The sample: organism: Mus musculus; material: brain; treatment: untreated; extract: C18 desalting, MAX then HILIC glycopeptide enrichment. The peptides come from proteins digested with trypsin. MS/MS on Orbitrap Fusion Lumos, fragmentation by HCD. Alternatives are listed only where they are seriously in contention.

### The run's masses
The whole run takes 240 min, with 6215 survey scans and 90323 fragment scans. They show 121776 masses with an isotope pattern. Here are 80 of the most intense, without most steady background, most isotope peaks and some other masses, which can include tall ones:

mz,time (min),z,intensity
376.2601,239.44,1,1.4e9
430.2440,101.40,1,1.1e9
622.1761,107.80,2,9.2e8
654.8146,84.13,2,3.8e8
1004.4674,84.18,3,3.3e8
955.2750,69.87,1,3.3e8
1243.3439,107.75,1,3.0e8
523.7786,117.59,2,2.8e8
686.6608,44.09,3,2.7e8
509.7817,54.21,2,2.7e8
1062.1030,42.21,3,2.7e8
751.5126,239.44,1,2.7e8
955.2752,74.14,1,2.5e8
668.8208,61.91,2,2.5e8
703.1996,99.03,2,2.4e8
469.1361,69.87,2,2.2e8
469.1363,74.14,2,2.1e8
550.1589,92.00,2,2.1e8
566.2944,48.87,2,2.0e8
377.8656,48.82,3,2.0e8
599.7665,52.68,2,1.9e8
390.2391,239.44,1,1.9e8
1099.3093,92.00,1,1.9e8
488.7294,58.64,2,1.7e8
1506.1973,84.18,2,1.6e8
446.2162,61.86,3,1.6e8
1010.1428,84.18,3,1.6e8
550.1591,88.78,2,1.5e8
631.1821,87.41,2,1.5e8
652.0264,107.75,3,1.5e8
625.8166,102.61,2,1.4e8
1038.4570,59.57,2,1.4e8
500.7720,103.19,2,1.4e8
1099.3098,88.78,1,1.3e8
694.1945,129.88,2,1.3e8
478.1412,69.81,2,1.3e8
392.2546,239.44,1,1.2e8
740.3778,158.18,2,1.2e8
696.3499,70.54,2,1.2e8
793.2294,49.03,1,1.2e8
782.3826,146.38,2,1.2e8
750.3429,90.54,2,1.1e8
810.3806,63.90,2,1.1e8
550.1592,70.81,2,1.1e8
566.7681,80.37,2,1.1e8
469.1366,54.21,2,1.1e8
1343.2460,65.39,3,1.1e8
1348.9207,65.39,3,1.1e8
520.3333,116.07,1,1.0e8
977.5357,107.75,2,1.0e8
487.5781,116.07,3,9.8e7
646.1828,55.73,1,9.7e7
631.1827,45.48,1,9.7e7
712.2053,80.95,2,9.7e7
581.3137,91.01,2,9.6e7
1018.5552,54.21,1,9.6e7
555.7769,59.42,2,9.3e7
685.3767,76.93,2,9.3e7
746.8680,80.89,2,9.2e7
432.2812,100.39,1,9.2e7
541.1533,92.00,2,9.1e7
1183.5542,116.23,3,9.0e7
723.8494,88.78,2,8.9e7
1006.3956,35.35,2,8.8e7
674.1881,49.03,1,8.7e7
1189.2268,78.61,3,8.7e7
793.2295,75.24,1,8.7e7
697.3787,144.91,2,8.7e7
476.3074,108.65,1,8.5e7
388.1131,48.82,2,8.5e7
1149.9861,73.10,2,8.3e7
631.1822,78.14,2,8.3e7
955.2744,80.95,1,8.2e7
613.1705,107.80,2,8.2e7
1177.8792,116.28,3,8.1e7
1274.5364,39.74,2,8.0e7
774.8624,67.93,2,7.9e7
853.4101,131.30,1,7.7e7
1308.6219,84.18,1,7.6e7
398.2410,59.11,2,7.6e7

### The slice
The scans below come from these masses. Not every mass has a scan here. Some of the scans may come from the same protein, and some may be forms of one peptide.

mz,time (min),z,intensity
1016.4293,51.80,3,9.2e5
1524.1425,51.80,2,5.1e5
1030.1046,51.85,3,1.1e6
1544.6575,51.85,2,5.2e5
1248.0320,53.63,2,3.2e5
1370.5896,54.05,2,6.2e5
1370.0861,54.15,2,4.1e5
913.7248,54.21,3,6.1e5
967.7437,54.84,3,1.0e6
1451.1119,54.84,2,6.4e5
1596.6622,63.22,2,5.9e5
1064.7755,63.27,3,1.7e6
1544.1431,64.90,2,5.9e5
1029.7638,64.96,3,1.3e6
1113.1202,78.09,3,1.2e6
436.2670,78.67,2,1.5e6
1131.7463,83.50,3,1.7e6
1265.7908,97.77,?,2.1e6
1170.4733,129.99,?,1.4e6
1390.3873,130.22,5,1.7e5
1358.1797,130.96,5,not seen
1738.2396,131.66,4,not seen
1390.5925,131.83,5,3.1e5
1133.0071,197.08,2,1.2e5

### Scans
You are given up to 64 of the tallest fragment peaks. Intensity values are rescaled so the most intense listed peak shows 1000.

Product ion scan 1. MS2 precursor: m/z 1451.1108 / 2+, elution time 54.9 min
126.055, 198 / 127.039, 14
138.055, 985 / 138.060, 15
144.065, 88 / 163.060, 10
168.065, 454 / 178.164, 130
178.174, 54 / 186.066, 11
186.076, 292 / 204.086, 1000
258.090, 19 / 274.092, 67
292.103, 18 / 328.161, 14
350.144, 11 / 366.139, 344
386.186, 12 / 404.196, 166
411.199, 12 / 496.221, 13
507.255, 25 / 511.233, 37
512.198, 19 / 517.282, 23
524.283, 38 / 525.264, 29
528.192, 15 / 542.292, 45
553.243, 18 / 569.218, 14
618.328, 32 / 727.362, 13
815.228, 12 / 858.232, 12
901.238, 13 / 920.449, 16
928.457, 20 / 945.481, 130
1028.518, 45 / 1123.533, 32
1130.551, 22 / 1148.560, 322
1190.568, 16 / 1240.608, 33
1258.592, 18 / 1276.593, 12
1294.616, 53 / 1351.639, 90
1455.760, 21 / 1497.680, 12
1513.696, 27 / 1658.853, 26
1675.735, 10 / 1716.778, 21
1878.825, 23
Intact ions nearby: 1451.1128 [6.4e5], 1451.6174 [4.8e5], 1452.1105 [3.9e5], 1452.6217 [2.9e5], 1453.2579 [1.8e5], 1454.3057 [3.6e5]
Call: GGNVTLPC(cam)K carrying about 1956 Da of N-glycan of unsettled composition, 90%
Fragment assignments:
126.055, 198 ? / 127.039, 14 ?
138.055, 985 oxonium HexNAc fragment / 138.060, 15 ?
144.065, 88 oxonium HexNAc fragment / 163.060, 10 ?
168.065, 454 oxonium HexNAc-2H2O / 178.164, 130 ?
178.174, 54 ? / 186.066, 11 ?
186.076, 292 oxonium HexNAc-H2O / 204.086, 1000 oxonium HexNAc
258.090, 19 internal-PC(cam) / 274.092, 67 ?
292.103, 18 ? / 328.161, 14 b(4)
350.144, 11 ? / 366.139, 344 oxonium HexHexNAc
386.186, 12 y(3)-18 / 404.196, 166 y(3)
411.199, 12 b(5)-18 / 496.221, 13 ?
507.255, 25 ? / 511.233, 37 ?
512.198, 19 oxonium HexHexNAcFuc / 517.282, 23 y(4)
524.283, 38 b(6)-18 / 525.264, 29 b(6)-17
528.192, 15 oxonium Hex2HexNAc / 542.292, 45 b(6)
553.243, 18 ? / 569.218, 14 ?
618.328, 32 y(5) / 727.362, 13 ?
815.228, 12 ? / 858.232, 12 ?
901.238, 13 ? / 920.449, 16 ?
928.457, 20 ? / 945.481, 130 Y0
1028.518, 45 ? / 1123.533, 32 ?
1130.551, 22 ? / 1148.560, 322 Y1
1190.568, 16 ? / 1240.608, 33 ?
1258.592, 18 ? / 1276.593, 12 ?
1294.616, 53 Y1+Fuc / 1351.639, 90 Y2
1455.760, 21 ? / 1497.680, 12 ?
1513.696, 27 Y3 / 1658.853, 26 ?
1675.735, 10 Y4 / 1716.778, 21 ?
1878.825, 23 ?

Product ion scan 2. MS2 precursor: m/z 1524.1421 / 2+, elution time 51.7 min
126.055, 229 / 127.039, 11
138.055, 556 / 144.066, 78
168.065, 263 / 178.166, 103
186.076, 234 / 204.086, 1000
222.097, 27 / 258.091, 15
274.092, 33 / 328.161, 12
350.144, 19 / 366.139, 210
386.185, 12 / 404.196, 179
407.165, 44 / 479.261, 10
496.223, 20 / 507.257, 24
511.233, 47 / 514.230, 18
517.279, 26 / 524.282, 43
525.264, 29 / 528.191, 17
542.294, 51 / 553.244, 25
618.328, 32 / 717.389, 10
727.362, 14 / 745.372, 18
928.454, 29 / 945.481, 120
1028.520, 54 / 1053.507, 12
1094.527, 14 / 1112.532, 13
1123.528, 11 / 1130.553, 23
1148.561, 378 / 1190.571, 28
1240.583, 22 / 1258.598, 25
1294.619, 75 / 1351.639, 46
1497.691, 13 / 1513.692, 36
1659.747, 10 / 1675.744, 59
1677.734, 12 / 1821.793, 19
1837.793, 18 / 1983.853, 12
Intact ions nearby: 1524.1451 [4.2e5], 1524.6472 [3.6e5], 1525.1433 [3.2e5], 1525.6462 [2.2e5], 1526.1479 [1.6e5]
Call: GGNVTLPC(cam)K plus an N-glycan near 2102 Da; its composition is open, 90%
Fragment assignments:
126.055, 229 ? / 127.039, 11 ?
138.055, 556 oxonium HexNAc fragment / 144.066, 78 oxonium HexNAc fragment
168.065, 263 oxonium HexNAc-2H2O / 178.166, 103 ?
186.076, 234 oxonium HexNAc-H2O / 204.086, 1000 oxonium HexNAc
222.097, 27 ? / 258.091, 15 internal-PC(cam)
274.092, 33 ? / 328.161, 12 b(4)
350.144, 19 ? / 366.139, 210 oxonium HexHexNAc
386.185, 12 y(3)-18 / 404.196, 179 y(3)
407.165, 44 ? / 479.261, 10 ?
496.223, 20 ? / 507.257, 24 ?
511.233, 47 ? / 514.230, 18 ?
517.279, 26 y(4) / 524.282, 43 b(6)-18
525.264, 29 b(6)-17 / 528.191, 17 oxonium Hex2HexNAc
542.294, 51 b(6) / 553.244, 25 ?
618.328, 32 y(5) / 717.389, 10 y(6)
727.362, 14 ? / 745.372, 18 ?
928.454, 29 ? / 945.481, 120 Y0
1028.520, 54 ? / 1053.507, 12 ?
1094.527, 14 ? / 1112.532, 13 ?
1123.528, 11 ? / 1130.553, 23 ?
1148.561, 378 Y1 / 1190.571, 28 ?
1240.583, 22 ? / 1258.598, 25 ?
1294.619, 75 Y1+Fuc / 1351.639, 46 Y2
1497.691, 13 Y2+Fuc / 1513.692, 36 Y3
1659.747, 10 ? / 1675.744, 59 Y4
1677.734, 12 ? / 1821.793, 19 ?
1837.793, 18 Y5 / 1983.853, 12 ?

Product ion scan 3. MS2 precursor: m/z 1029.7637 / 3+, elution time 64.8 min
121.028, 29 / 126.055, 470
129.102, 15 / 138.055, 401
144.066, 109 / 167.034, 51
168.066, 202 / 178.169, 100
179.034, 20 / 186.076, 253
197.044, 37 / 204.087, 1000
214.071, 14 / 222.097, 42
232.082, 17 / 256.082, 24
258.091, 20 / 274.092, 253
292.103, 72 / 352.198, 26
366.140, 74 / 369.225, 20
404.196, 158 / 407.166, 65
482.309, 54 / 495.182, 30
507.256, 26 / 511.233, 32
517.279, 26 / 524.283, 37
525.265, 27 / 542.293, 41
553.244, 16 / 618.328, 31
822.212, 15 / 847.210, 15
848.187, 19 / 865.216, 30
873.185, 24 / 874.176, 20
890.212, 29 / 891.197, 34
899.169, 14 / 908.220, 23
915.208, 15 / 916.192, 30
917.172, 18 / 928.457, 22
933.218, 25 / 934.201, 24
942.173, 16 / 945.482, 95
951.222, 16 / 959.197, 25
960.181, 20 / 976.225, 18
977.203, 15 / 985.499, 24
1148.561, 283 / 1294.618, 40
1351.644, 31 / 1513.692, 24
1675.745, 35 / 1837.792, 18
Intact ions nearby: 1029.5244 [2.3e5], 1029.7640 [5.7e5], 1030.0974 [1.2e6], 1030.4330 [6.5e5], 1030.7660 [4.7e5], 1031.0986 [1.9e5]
Call: GGN(HexNAc6Hex3Fuc1NeuAc1)VTLPC(cam)K, 90%
Fragment assignments:
121.028, 29 ? / 126.055, 470 ?
129.102, 15 y(1)-18 / 138.055, 401 oxonium HexNAc fragment
144.066, 109 oxonium HexNAc fragment / 167.034, 51 ?
168.066, 202 oxonium HexNAc-2H2O / 178.169, 100 ?
179.034, 20 ? / 186.076, 253 oxonium HexNAc-H2O
197.044, 37 ? / 204.087, 1000 oxonium HexNAc
214.071, 14 ? / 222.097, 42 ?
232.082, 17 ? / 256.082, 24 ?
258.091, 20 internal-PC(cam) / 274.092, 253 oxonium NeuAc-H2O
292.103, 72 oxonium NeuAc / 352.198, 26 ?
366.140, 74 oxonium HexHexNAc / 369.225, 20 ?
404.196, 158 y(3) / 407.166, 65 ?
482.309, 54 ? / 495.182, 30 ?
507.256, 26 ? / 511.233, 32 ?
517.279, 26 y(4) / 524.283, 37 b(6)-18
525.265, 27 b(6)-17 / 542.293, 41 b(6)
553.244, 16 ? / 618.328, 31 y(5)
822.212, 15 ? / 847.210, 15 ?
848.187, 19 ? / 865.216, 30 ?
873.185, 24 ? / 874.176, 20 ?
890.212, 29 ? / 891.197, 34 ?
899.169, 14 ? / 908.220, 23 ?
915.208, 15 ? / 916.192, 30 ?
917.172, 18 ? / 928.457, 22 ?
933.218, 25 ? / 934.201, 24 ?
942.173, 16 ? / 945.482, 95 Y0
951.222, 16 ? / 959.197, 25 ?
960.181, 20 ? / 976.225, 18 ?
977.203, 15 ? / 985.499, 24 ?
1148.561, 283 Y1 / 1294.618, 40 Y1+Fuc
1351.644, 31 Y2 / 1513.692, 24 Y3
1675.745, 35 Y4 / 1837.792, 18 Y5

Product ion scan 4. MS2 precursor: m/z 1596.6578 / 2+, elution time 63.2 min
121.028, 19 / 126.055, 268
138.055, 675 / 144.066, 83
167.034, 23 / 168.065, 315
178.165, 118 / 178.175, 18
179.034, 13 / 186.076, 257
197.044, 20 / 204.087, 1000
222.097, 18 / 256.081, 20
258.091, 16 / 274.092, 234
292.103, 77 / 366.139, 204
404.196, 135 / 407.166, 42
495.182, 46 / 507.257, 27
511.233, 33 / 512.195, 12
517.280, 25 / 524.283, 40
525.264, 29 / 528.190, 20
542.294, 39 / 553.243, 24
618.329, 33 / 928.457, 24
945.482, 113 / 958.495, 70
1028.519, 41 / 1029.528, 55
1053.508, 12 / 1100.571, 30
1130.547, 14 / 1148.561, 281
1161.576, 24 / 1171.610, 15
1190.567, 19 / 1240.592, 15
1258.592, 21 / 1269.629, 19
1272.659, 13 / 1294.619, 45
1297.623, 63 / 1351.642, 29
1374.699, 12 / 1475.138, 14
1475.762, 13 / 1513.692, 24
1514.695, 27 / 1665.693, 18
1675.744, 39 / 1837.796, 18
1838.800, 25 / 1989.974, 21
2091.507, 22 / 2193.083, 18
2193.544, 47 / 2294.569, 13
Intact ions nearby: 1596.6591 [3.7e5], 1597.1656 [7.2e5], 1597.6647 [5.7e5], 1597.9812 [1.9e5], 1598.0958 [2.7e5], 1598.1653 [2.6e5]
Call: GGNVTLPC(cam)K, glycosylated (about 2247 Da of glycan, composition uncertain), 90%
Fragment assignments:
121.028, 19 ? / 126.055, 268 ?
138.055, 675 oxonium HexNAc fragment / 144.066, 83 oxonium HexNAc fragment
167.034, 23 ? / 168.065, 315 oxonium HexNAc-2H2O
178.165, 118 ? / 178.175, 18 ?
179.034, 13 ? / 186.076, 257 oxonium HexNAc-H2O
197.044, 20 ? / 204.087, 1000 oxonium HexNAc
222.097, 18 ? / 256.081, 20 ?
258.091, 16 internal-PC(cam) / 274.092, 234 oxonium NeuAc-H2O
292.103, 77 oxonium NeuAc / 366.139, 204 oxonium HexHexNAc
404.196, 135 y(3) / 407.166, 42 ?
495.182, 46 ? / 507.257, 27 ?
511.233, 33 ? / 512.195, 12 oxonium HexHexNAcFuc
517.280, 25 y(4) / 524.283, 40 b(6)-18
525.264, 29 b(6)-17 / 528.190, 20 oxonium Hex2HexNAc
542.294, 39 b(6) / 553.243, 24 ?
618.329, 33 y(5) / 928.457, 24 ?
945.482, 113 Y0 / 958.495, 70 ?
1028.519, 41 ? / 1029.528, 55 ?
1053.508, 12 ? / 1100.571, 30 ?
1130.547, 14 ? / 1148.561, 281 Y1
1161.576, 24 ? / 1171.610, 15 ?
1190.567, 19 ? / 1240.592, 15 ?
1258.592, 21 ? / 1269.629, 19 ?
1272.659, 13 ? / 1294.619, 45 Y1+Fuc
1297.623, 63 ? / 1351.642, 29 Y2
1374.699, 12 ? / 1475.138, 14 ?
1475.762, 13 ? / 1513.692, 24 Y3
1514.695, 27 Y3 M+1 / 1665.693, 18 ?
1675.744, 39 Y4 / 1837.796, 18 Y5
1838.800, 25 Y5 M+1 / 1989.974, 21 ?
2091.507, 22 ? / 2193.083, 18 ?
2193.544, 47 ? / 2294.569, 13 ?

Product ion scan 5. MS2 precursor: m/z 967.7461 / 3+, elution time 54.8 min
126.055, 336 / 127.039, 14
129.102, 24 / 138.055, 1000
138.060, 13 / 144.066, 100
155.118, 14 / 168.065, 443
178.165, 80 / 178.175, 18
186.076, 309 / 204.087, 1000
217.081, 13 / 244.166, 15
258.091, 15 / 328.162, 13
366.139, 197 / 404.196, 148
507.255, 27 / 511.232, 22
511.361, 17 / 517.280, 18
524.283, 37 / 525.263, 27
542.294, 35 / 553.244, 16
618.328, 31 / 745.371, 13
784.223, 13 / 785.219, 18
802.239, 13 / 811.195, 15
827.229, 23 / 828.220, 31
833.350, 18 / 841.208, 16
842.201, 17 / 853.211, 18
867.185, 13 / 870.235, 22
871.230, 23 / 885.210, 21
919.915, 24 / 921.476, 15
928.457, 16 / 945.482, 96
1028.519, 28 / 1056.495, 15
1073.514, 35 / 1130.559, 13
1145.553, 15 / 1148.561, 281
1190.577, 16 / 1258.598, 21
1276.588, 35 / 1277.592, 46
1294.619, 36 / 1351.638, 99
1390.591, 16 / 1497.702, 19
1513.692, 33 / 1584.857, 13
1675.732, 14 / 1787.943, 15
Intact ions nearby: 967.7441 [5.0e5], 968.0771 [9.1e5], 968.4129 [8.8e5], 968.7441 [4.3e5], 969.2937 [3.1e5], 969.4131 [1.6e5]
Call: GGNVTLPC(cam)K carrying about 1956 Da of N-glycan of unsettled composition, 90%
Fragment assignments:
126.055, 336 ? / 127.039, 14 ?
129.102, 24 y(1)-18 / 138.055, 1000 oxonium HexNAc fragment
138.060, 13 ? / 144.066, 100 oxonium HexNAc fragment
155.118, 14 ? / 168.065, 443 oxonium HexNAc-2H2O
178.165, 80 ? / 178.175, 18 ?
186.076, 309 oxonium HexNAc-H2O / 204.087, 1000 oxonium HexNAc
217.081, 13 ? / 244.166, 15 ?
258.091, 15 internal-PC(cam) / 328.162, 13 b(4)
366.139, 197 oxonium HexHexNAc / 404.196, 148 y(3)
507.255, 27 ? / 511.232, 22 ?
511.361, 17 ? / 517.280, 18 y(4)
524.283, 37 b(6)-18 / 525.263, 27 b(6)-17
542.294, 35 b(6) / 553.244, 16 ?
618.328, 31 y(5) / 745.371, 13 ?
784.223, 13 ? / 785.219, 18 ?
802.239, 13 ? / 811.195, 15 ?
827.229, 23 ? / 828.220, 31 ?
833.350, 18 ? / 841.208, 16 ?
842.201, 17 ? / 853.211, 18 ?
867.185, 13 ? / 870.235, 22 ?
871.230, 23 ? / 885.210, 21 ?
919.915, 24 ? / 921.476, 15 ?
928.457, 16 ? / 945.482, 96 Y0
1028.519, 28 ? / 1056.495, 15 ?
1073.514, 35 ? / 1130.559, 13 ?
1145.553, 15 ? / 1148.561, 281 Y1
1190.577, 16 ? / 1258.598, 21 ?
1276.588, 35 ? / 1277.592, 46 ?
1294.619, 36 Y1+Fuc / 1351.638, 99 Y2
1390.591, 16 ? / 1497.702, 19 Y2+Fuc
1513.692, 33 Y3 / 1584.857, 13 ?
1675.732, 14 Y4 / 1787.943, 15 ?

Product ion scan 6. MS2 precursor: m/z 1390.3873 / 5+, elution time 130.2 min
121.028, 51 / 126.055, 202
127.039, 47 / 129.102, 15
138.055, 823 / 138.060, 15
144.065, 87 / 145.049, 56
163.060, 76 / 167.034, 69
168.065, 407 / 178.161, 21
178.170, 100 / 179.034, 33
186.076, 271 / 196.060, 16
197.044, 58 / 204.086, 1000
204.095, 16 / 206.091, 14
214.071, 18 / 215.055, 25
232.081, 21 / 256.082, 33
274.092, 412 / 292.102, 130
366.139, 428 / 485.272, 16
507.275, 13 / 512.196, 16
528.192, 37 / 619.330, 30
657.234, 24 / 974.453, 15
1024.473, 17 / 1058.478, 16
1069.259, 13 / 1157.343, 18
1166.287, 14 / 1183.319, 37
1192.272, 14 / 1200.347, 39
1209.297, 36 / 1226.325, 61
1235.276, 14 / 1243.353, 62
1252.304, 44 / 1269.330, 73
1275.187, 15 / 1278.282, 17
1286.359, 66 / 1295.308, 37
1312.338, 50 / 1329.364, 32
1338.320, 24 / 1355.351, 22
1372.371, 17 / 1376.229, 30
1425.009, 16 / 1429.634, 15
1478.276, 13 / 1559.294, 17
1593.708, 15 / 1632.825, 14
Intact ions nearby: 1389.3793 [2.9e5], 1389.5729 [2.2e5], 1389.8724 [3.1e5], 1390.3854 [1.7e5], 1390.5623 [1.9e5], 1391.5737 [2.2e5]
Call: unknown

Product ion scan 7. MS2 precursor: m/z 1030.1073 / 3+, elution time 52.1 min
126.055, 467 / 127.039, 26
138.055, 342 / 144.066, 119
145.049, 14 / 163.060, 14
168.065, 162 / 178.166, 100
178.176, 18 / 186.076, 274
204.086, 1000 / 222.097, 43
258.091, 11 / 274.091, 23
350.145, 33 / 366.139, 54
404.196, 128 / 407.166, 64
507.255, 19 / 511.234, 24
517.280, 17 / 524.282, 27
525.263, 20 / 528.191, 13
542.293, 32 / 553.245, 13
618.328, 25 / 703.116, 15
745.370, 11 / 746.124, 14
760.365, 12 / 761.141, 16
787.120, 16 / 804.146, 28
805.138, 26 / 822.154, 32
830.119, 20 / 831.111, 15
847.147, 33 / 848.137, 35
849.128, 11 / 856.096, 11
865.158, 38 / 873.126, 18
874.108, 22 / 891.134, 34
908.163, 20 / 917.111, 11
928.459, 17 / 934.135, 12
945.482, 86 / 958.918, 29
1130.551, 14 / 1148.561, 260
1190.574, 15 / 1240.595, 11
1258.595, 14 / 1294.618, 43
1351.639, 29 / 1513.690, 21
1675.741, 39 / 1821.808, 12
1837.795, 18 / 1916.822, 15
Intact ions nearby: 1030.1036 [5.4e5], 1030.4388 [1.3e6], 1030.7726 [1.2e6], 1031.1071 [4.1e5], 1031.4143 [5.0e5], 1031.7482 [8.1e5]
Call: GGNVTLPC(cam)K, glycosylated (about 2143 Da of glycan, composition uncertain), 90%
Fragment assignments:
126.055, 467 ? / 127.039, 26 ?
138.055, 342 oxonium HexNAc fragment / 144.066, 119 oxonium HexNAc fragment
145.049, 14 ? / 163.060, 14 ?
168.065, 162 oxonium HexNAc-2H2O / 178.166, 100 ?
178.176, 18 ? / 186.076, 274 oxonium HexNAc-H2O
204.086, 1000 oxonium HexNAc / 222.097, 43 ?
258.091, 11 internal-PC(cam) / 274.091, 23 ?
350.145, 33 ? / 366.139, 54 oxonium HexHexNAc
404.196, 128 y(3) / 407.166, 64 ?
507.255, 19 ? / 511.234, 24 ?
517.280, 17 y(4) / 524.282, 27 b(6)-18
525.263, 20 b(6)-17 / 528.191, 13 oxonium Hex2HexNAc
542.293, 32 b(6) / 553.245, 13 ?
618.328, 25 y(5) / 703.116, 15 ?
745.370, 11 ? / 746.124, 14 ?
760.365, 12 ? / 761.141, 16 ?
787.120, 16 ? / 804.146, 28 ?
805.138, 26 ? / 822.154, 32 ?
830.119, 20 ? / 831.111, 15 ?
847.147, 33 ? / 848.137, 35 ?
849.128, 11 ? / 856.096, 11 ?
865.158, 38 ? / 873.126, 18 ?
874.108, 22 ? / 891.134, 34 ?
908.163, 20 ? / 917.111, 11 ?
928.459, 17 ? / 934.135, 12 ?
945.482, 86 Y0 / 958.918, 29 ?
1130.551, 14 ? / 1148.561, 260 Y1
1190.574, 15 ? / 1240.595, 11 ?
1258.595, 14 ? / 1294.618, 43 Y1+Fuc
1351.639, 29 Y2 / 1513.690, 21 Y3
1675.741, 39 Y4 / 1821.808, 12 ?
1837.795, 18 Y5 / 1916.822, 15 ?

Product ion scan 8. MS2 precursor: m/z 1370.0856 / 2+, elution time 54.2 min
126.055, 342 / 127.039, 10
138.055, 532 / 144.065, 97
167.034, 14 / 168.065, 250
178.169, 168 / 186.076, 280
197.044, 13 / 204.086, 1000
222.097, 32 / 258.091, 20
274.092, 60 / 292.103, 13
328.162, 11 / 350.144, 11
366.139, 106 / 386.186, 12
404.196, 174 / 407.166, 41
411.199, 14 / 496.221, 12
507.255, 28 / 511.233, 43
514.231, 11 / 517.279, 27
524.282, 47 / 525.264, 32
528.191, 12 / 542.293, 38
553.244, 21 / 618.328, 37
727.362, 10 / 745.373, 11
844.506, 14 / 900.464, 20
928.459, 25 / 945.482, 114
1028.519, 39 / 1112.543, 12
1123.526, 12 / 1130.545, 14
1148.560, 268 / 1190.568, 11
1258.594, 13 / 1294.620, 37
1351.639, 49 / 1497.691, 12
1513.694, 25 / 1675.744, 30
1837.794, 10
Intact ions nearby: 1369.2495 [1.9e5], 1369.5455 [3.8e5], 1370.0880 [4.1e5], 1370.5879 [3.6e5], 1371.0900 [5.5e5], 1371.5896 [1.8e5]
Call: GGNVTLPC(cam)K plus an N-glycan near 1794 Da; its composition is open, 90%
Fragment assignments:
126.055, 342 ? / 127.039, 10 ?
138.055, 532 oxonium HexNAc fragment / 144.065, 97 oxonium HexNAc fragment
167.034, 14 ? / 168.065, 250 oxonium HexNAc-2H2O
178.169, 168 ? / 186.076, 280 oxonium HexNAc-H2O
197.044, 13 ? / 204.086, 1000 oxonium HexNAc
222.097, 32 ? / 258.091, 20 internal-PC(cam)
274.092, 60 ? / 292.103, 13 ?
328.162, 11 b(4) / 350.144, 11 ?
366.139, 106 oxonium HexHexNAc / 386.186, 12 y(3)-18
404.196, 174 y(3) / 407.166, 41 ?
411.199, 14 b(5)-18 / 496.221, 12 ?
507.255, 28 ? / 511.233, 43 ?
514.231, 11 ? / 517.279, 27 y(4)
524.282, 47 b(6)-18 / 525.264, 32 b(6)-17
528.191, 12 oxonium Hex2HexNAc / 542.293, 38 b(6)
553.244, 21 ? / 618.328, 37 y(5)
727.362, 10 ? / 745.373, 11 ?
844.506, 14 ? / 900.464, 20 ?
928.459, 25 ? / 945.482, 114 Y0
1028.519, 39 ? / 1112.543, 12 ?
1123.526, 12 ? / 1130.545, 14 ?
1148.560, 268 Y1 / 1190.568, 11 ?
1258.594, 13 ? / 1294.620, 37 Y1+Fuc
1351.639, 49 Y2 / 1497.691, 12 Y2+Fuc
1513.694, 25 Y3 / 1675.744, 30 Y4
1837.794, 10 Y5

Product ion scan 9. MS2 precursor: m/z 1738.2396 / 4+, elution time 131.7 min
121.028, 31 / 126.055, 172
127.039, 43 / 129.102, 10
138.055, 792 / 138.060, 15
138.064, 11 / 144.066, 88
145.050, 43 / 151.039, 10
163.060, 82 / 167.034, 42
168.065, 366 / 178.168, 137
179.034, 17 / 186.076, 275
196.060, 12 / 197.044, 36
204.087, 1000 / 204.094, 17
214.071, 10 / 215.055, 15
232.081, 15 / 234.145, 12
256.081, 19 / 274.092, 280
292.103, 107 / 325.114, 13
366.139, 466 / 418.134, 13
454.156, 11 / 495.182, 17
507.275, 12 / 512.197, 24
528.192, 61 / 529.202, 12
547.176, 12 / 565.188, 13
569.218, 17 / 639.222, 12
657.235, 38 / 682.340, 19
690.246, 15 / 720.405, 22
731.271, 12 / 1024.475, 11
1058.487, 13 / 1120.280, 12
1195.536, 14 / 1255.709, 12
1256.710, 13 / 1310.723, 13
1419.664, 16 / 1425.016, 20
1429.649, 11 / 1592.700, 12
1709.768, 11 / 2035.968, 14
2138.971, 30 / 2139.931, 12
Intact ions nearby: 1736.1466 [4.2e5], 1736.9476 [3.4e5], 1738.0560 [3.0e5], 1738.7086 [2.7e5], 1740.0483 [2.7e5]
Call: none found

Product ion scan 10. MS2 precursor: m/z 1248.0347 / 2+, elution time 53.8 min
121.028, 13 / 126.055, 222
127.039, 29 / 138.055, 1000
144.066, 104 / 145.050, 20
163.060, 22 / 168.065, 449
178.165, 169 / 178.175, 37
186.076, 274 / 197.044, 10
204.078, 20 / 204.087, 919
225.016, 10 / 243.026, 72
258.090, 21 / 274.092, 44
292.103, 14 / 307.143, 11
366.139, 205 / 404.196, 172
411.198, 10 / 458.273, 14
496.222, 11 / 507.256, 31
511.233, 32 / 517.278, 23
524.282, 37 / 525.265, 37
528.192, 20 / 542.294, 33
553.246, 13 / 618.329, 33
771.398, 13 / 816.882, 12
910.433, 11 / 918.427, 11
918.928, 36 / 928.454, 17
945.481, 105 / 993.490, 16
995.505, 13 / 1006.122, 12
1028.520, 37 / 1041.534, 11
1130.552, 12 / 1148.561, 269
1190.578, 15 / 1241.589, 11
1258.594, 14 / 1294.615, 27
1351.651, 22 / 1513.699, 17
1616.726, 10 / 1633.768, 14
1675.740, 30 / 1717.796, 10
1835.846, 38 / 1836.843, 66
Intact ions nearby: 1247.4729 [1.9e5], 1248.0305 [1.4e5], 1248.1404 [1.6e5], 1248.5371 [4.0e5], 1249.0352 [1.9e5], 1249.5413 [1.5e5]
Call: GGNVTLPC(cam)K with an N-glycan of about 1550 Da, composition not settled, 90%
Fragment assignments:
121.028, 13 ? / 126.055, 222 ?
127.039, 29 ? / 138.055, 1000 oxonium HexNAc fragment
144.066, 104 oxonium HexNAc fragment / 145.050, 20 ?
163.060, 22 ? / 168.065, 449 oxonium HexNAc-2H2O
178.165, 169 ? / 178.175, 37 ?
186.076, 274 oxonium HexNAc-H2O / 197.044, 10 ?
204.078, 20 ? / 204.087, 919 oxonium HexNAc
225.016, 10 ? / 243.026, 72 ?
258.090, 21 internal-PC(cam) / 274.092, 44 ?
292.103, 14 ? / 307.143, 11 y(2)
366.139, 205 oxonium HexHexNAc / 404.196, 172 y(3)
411.198, 10 b(5)-18 / 458.273, 14 ?
496.222, 11 ? / 507.256, 31 ?
511.233, 32 ? / 517.278, 23 y(4)
524.282, 37 b(6)-18 / 525.265, 37 b(6)-17
528.192, 20 oxonium Hex2HexNAc / 542.294, 33 b(6)
553.246, 13 ? / 618.329, 33 y(5)
771.398, 13 ? / 816.882, 12 ?
910.433, 11 ? / 918.427, 11 ?
918.928, 36 ? / 928.454, 17 ?
945.481, 105 Y0 / 993.490, 16 ?
995.505, 13 ? / 1006.122, 12 ?
1028.520, 37 ? / 1041.534, 11 ?
1130.552, 12 ? / 1148.561, 269 Y1
1190.578, 15 ? / 1241.589, 11 ?
1258.594, 14 ? / 1294.615, 27 Y1+Fuc
1351.651, 22 Y2 / 1513.699, 17 Y3
1616.726, 10 ? / 1633.768, 14 ?
1675.740, 30 Y4 / 1717.796, 10 ?
1835.846, 38 ? / 1836.843, 66 ?

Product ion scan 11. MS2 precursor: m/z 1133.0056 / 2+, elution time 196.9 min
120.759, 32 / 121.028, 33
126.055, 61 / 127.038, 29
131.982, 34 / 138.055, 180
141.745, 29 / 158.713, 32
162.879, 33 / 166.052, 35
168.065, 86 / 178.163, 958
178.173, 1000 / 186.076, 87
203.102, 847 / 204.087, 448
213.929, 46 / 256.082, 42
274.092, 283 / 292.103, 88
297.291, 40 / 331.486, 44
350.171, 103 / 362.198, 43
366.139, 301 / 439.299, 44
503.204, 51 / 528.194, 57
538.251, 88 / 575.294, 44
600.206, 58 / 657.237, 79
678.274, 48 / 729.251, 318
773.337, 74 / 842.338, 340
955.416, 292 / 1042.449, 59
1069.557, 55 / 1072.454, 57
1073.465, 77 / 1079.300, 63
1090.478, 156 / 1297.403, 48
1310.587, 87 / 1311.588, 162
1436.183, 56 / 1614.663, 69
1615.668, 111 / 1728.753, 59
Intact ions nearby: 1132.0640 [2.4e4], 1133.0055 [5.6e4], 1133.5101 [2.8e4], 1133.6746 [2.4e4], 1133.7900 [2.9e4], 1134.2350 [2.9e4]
Call: (pyro)-QNEMNELISDSGQNAITSFPS, 90%
Fragment assignments:
120.759, 32 ? / 121.028, 33 ?
126.055, 61 ? / 127.038, 29 ?
131.982, 34 ? / 138.055, 180 ?
141.745, 29 ? / 158.713, 32 ?
162.879, 33 ? / 166.052, 35 ?
168.065, 86 ? / 178.163, 958 ?
178.173, 1000 ? / 186.076, 87 ?
203.102, 847 y(2) / 204.087, 448 ?
213.929, 46 ? / 256.082, 42 ?
274.092, 283 ? / 292.103, 88 ?
297.291, 40 ? / 331.486, 44 ?
350.171, 103 y(3) / 362.198, 43 ?
366.139, 301 ? / 439.299, 44 ?
503.204, 51 ? / 528.194, 57 ?
538.251, 88 y(5) / 575.294, 44 ?
600.206, 58 b(5) / 657.237, 79 ?
678.274, 48 ? / 729.251, 318 b(6)
773.337, 74 ? / 842.338, 340 b(7)
955.416, 292 b(8) / 1042.449, 59 b(9)
1069.557, 55 ? / 1072.454, 57 ?
1073.465, 77 ? / 1079.300, 63 ?
1090.478, 156 ? / 1297.403, 48 ?
1310.587, 87 y(13) / 1311.588, 162 ?
1436.183, 56 ? / 1614.663, 69 b(15)
1615.668, 111 b(15) M+1 / 1728.753, 59 ?

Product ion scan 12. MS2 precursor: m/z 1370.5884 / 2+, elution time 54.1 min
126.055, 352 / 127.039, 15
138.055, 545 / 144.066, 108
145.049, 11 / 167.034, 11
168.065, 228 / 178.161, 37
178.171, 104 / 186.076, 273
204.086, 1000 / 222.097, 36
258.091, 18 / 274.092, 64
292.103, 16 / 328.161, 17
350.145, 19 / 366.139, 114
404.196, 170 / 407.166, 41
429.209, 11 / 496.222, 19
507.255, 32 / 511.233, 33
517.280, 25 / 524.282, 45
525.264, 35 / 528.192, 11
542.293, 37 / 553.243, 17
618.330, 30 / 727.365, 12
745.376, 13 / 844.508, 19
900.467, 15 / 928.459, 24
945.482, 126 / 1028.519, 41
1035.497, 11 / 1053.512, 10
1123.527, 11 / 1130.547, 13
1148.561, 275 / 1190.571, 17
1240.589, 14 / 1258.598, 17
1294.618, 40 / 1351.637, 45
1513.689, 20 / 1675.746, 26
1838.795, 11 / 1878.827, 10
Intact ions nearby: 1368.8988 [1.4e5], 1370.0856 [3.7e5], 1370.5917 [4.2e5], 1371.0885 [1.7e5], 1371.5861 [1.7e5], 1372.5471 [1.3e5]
Call: GGNVTLPC(cam)K with an N-glycan of about 1794 Da, composition not settled, taking the precursor as the M+1 isotope peak, 90%
Fragment assignments:
126.055, 352 ? / 127.039, 15 ?
138.055, 545 oxonium HexNAc fragment / 144.066, 108 oxonium HexNAc fragment
145.049, 11 ? / 167.034, 11 ?
168.065, 228 oxonium HexNAc-2H2O / 178.161, 37 ?
178.171, 104 ? / 186.076, 273 oxonium HexNAc-H2O
204.086, 1000 oxonium HexNAc / 222.097, 36 ?
258.091, 18 internal-PC(cam) / 274.092, 64 ?
292.103, 16 ? / 328.161, 17 b(4)
350.145, 19 ? / 366.139, 114 oxonium HexHexNAc
404.196, 170 y(3) / 407.166, 41 ?
429.209, 11 b(5) / 496.222, 19 ?
507.255, 32 ? / 511.233, 33 ?
517.280, 25 y(4) / 524.282, 45 b(6)-18
525.264, 35 b(6)-17 / 528.192, 11 oxonium Hex2HexNAc
542.293, 37 b(6) / 553.243, 17 ?
618.330, 30 y(5) / 727.365, 12 ?
745.376, 13 ? / 844.508, 19 ?
900.467, 15 ? / 928.459, 24 ?
945.482, 126 Y0 / 1028.519, 41 ?
1035.497, 11 ? / 1053.512, 10 ?
1123.527, 11 ? / 1130.547, 13 ?
1148.561, 275 Y1 / 1190.571, 17 ?
1240.589, 14 ? / 1258.598, 17 ?
1294.618, 40 Y1+Fuc / 1351.637, 45 Y2
1513.689, 20 Y3 / 1675.746, 26 Y4
1838.795, 11 ? / 1878.827, 10 ?

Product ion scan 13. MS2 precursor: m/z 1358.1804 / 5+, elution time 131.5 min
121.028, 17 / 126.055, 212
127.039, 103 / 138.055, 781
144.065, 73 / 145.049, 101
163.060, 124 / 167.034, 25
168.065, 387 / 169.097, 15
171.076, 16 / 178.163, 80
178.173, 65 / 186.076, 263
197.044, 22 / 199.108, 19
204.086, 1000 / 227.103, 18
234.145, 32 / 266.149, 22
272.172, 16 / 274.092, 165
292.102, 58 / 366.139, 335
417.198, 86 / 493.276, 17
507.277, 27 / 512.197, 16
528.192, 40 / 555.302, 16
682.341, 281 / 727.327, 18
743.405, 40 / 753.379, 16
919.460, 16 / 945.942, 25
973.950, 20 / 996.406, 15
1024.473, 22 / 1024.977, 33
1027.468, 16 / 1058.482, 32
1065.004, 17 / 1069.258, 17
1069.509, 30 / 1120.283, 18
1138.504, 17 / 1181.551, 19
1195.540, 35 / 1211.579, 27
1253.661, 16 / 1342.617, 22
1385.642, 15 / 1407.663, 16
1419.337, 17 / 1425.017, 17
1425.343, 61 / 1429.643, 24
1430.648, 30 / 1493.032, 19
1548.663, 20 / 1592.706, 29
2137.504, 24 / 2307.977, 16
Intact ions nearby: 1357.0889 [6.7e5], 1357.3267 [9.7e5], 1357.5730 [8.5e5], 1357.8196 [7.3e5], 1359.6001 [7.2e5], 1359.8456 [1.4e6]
Call: no peptide assigned

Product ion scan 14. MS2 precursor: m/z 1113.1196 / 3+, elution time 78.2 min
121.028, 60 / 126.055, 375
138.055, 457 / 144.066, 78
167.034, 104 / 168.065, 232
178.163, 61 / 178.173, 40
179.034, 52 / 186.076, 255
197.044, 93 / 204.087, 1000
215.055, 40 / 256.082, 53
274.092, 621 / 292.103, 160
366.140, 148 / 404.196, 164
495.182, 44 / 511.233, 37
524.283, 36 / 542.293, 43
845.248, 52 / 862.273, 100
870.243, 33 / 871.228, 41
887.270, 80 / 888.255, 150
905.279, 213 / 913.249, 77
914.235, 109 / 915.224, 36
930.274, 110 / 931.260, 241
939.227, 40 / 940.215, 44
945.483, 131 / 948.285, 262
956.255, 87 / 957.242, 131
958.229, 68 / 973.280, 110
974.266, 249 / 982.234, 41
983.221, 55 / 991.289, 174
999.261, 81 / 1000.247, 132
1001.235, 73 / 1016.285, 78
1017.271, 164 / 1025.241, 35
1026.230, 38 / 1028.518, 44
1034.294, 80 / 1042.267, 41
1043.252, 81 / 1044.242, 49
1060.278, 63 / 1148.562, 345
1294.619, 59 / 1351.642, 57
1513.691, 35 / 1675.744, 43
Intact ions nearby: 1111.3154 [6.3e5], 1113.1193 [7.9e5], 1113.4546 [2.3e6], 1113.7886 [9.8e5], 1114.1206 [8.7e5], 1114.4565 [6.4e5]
Call: no peptide assigned

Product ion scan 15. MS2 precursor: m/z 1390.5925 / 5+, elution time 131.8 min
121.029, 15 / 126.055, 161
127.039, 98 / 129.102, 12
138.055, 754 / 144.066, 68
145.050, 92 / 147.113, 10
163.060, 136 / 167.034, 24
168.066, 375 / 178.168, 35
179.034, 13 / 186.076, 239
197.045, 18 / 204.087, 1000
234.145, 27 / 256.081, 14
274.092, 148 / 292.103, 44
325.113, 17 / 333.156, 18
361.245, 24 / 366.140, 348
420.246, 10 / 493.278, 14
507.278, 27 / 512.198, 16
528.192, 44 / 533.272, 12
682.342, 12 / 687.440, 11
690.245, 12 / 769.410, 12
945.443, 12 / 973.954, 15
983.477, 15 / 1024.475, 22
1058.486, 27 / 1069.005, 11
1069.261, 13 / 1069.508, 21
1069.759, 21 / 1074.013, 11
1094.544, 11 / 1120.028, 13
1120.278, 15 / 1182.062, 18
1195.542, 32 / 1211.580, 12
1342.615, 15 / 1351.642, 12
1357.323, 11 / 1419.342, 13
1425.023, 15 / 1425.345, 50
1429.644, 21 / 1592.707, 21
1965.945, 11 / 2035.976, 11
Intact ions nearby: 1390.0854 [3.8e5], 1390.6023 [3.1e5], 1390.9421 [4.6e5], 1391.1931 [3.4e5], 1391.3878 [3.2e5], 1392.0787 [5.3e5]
Call: unassigned

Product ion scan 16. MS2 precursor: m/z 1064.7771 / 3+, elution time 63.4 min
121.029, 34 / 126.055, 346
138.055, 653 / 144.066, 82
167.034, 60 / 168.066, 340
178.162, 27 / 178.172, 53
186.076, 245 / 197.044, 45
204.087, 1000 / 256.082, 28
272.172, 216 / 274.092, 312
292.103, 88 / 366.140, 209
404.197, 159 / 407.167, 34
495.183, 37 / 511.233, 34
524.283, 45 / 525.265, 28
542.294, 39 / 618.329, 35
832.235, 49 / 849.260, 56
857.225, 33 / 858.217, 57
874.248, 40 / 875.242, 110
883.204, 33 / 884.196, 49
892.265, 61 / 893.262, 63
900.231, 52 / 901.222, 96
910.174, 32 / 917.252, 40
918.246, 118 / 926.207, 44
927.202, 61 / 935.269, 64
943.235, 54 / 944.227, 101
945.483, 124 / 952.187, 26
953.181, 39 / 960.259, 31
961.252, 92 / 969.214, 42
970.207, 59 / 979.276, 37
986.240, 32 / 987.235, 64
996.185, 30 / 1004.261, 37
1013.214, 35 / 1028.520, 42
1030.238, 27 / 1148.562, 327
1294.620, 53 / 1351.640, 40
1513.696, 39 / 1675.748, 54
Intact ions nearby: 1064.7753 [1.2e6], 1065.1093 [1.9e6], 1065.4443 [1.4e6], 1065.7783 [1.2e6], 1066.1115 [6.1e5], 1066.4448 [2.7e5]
Call: GGNVTLPC(cam)K with an N-glycan of about 2247 Da, composition not settled, 90%
Fragment assignments:
121.029, 34 ? / 126.055, 346 ?
138.055, 653 oxonium HexNAc fragment / 144.066, 82 oxonium HexNAc fragment
167.034, 60 ? / 168.066, 340 oxonium HexNAc-2H2O
178.162, 27 ? / 178.172, 53 ?
186.076, 245 oxonium HexNAc-H2O / 197.044, 45 ?
204.087, 1000 oxonium HexNAc / 256.082, 28 ?
272.172, 216 ? / 274.092, 312 oxonium NeuAc-H2O
292.103, 88 oxonium NeuAc / 366.140, 209 oxonium HexHexNAc
404.197, 159 y(3) / 407.167, 34 ?
495.183, 37 ? / 511.233, 34 ?
524.283, 45 b(6)-18 / 525.265, 28 b(6)-17
542.294, 39 b(6) / 618.329, 35 y(5)
832.235, 49 ? / 849.260, 56 ?
857.225, 33 ? / 858.217, 57 ?
874.248, 40 ? / 875.242, 110 ?
883.204, 33 ? / 884.196, 49 ?
892.265, 61 ? / 893.262, 63 ?
900.231, 52 ? / 901.222, 96 ?
910.174, 32 ? / 917.252, 40 ?
918.246, 118 ? / 926.207, 44 ?
927.202, 61 ? / 935.269, 64 ?
943.235, 54 ? / 944.227, 101 ?
945.483, 124 Y0 / 952.187, 26 ?
953.181, 39 ? / 960.259, 31 ?
961.252, 92 ? / 969.214, 42 ?
970.207, 59 ? / 979.276, 37 ?
986.240, 32 ? / 987.235, 64 ?
996.185, 30 ? / 1004.261, 37 ?
1013.214, 35 ? / 1028.520, 42 ?
1030.238, 27 ? / 1148.562, 327 Y1
1294.620, 53 Y1+Fuc / 1351.640, 40 Y2
1513.696, 39 Y3 / 1675.748, 54 Y4

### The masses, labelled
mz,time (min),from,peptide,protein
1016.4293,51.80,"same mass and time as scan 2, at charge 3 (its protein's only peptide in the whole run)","GGNVTLPC(cam)K, glycosylated (about 2102 Da of glycan, composition uncertain)",Hapln1 (rests on one peptide)
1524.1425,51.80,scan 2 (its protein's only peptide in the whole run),"GGNVTLPC(cam)K, glycosylated (about 2102 Da of glycan, composition uncertain)",Hapln1 (rests on one peptide)
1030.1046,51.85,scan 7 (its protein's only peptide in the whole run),"GGNVTLPC(cam)K with an N-glycan of about 2143 Da, composition not settled",Hapln1 (rests on one peptide)
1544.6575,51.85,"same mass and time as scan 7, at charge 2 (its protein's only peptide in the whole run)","GGNVTLPC(cam)K with an N-glycan of about 2143 Da, composition not settled",Hapln1 (rests on one peptide)
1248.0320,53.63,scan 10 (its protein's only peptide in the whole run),"GGNVTLPC(cam)K, glycosylated (about 1550 Da of glycan, composition uncertain)",Hapln1 (rests on one peptide)
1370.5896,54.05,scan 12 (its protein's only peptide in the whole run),"GGNVTLPC(cam)K plus an N-glycan near 1794 Da; its composition is open, taking the precursor as the M+1 isotope peak",Hapln1 (rests on one peptide)
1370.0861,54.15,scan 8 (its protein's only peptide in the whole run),GGNVTLPC(cam)K carrying about 1794 Da of N-glycan of unsettled composition,Hapln1 (rests on one peptide)
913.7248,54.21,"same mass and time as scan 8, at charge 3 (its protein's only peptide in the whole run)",GGNVTLPC(cam)K carrying about 1794 Da of N-glycan of unsettled composition,Hapln1 (rests on one peptide)
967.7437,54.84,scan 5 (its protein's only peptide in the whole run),GGNVTLPC(cam)K plus an N-glycan near 1956 Da; its composition is open,Hapln1 (rests on one peptide)
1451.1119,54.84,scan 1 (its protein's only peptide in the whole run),GGNVTLPC(cam)K plus an N-glycan near 1956 Da; its composition is open,Hapln1 (rests on one peptide)
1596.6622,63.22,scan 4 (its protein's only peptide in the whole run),"GGNVTLPC(cam)K, glycosylated (about 2247 Da of glycan, composition uncertain)",Hapln1 (rests on one peptide)
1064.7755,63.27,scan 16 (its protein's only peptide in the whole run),GGNVTLPC(cam)K plus an N-glycan near 2247 Da; its composition is open,Hapln1 (rests on one peptide)
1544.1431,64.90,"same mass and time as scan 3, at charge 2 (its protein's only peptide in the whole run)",GGN(HexNAc6Hex3Fuc1NeuAc1)VTLPC(cam)K,Hapln1 (rests on one peptide)
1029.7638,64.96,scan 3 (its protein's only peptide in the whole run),GGN(HexNAc6Hex3Fuc1NeuAc1)VTLPC(cam)K,Hapln1 (rests on one peptide)
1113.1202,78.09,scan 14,no label,-
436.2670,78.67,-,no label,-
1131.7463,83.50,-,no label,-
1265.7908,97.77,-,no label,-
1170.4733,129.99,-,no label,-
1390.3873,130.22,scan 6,no label,-
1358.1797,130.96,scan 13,no label,-
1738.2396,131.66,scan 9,no label,-
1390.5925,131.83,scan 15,no label,-
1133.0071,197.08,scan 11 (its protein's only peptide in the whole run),(pyro)-QNEMNELISDSGQNAITSFPS,Gjb6 (rests on one peptide)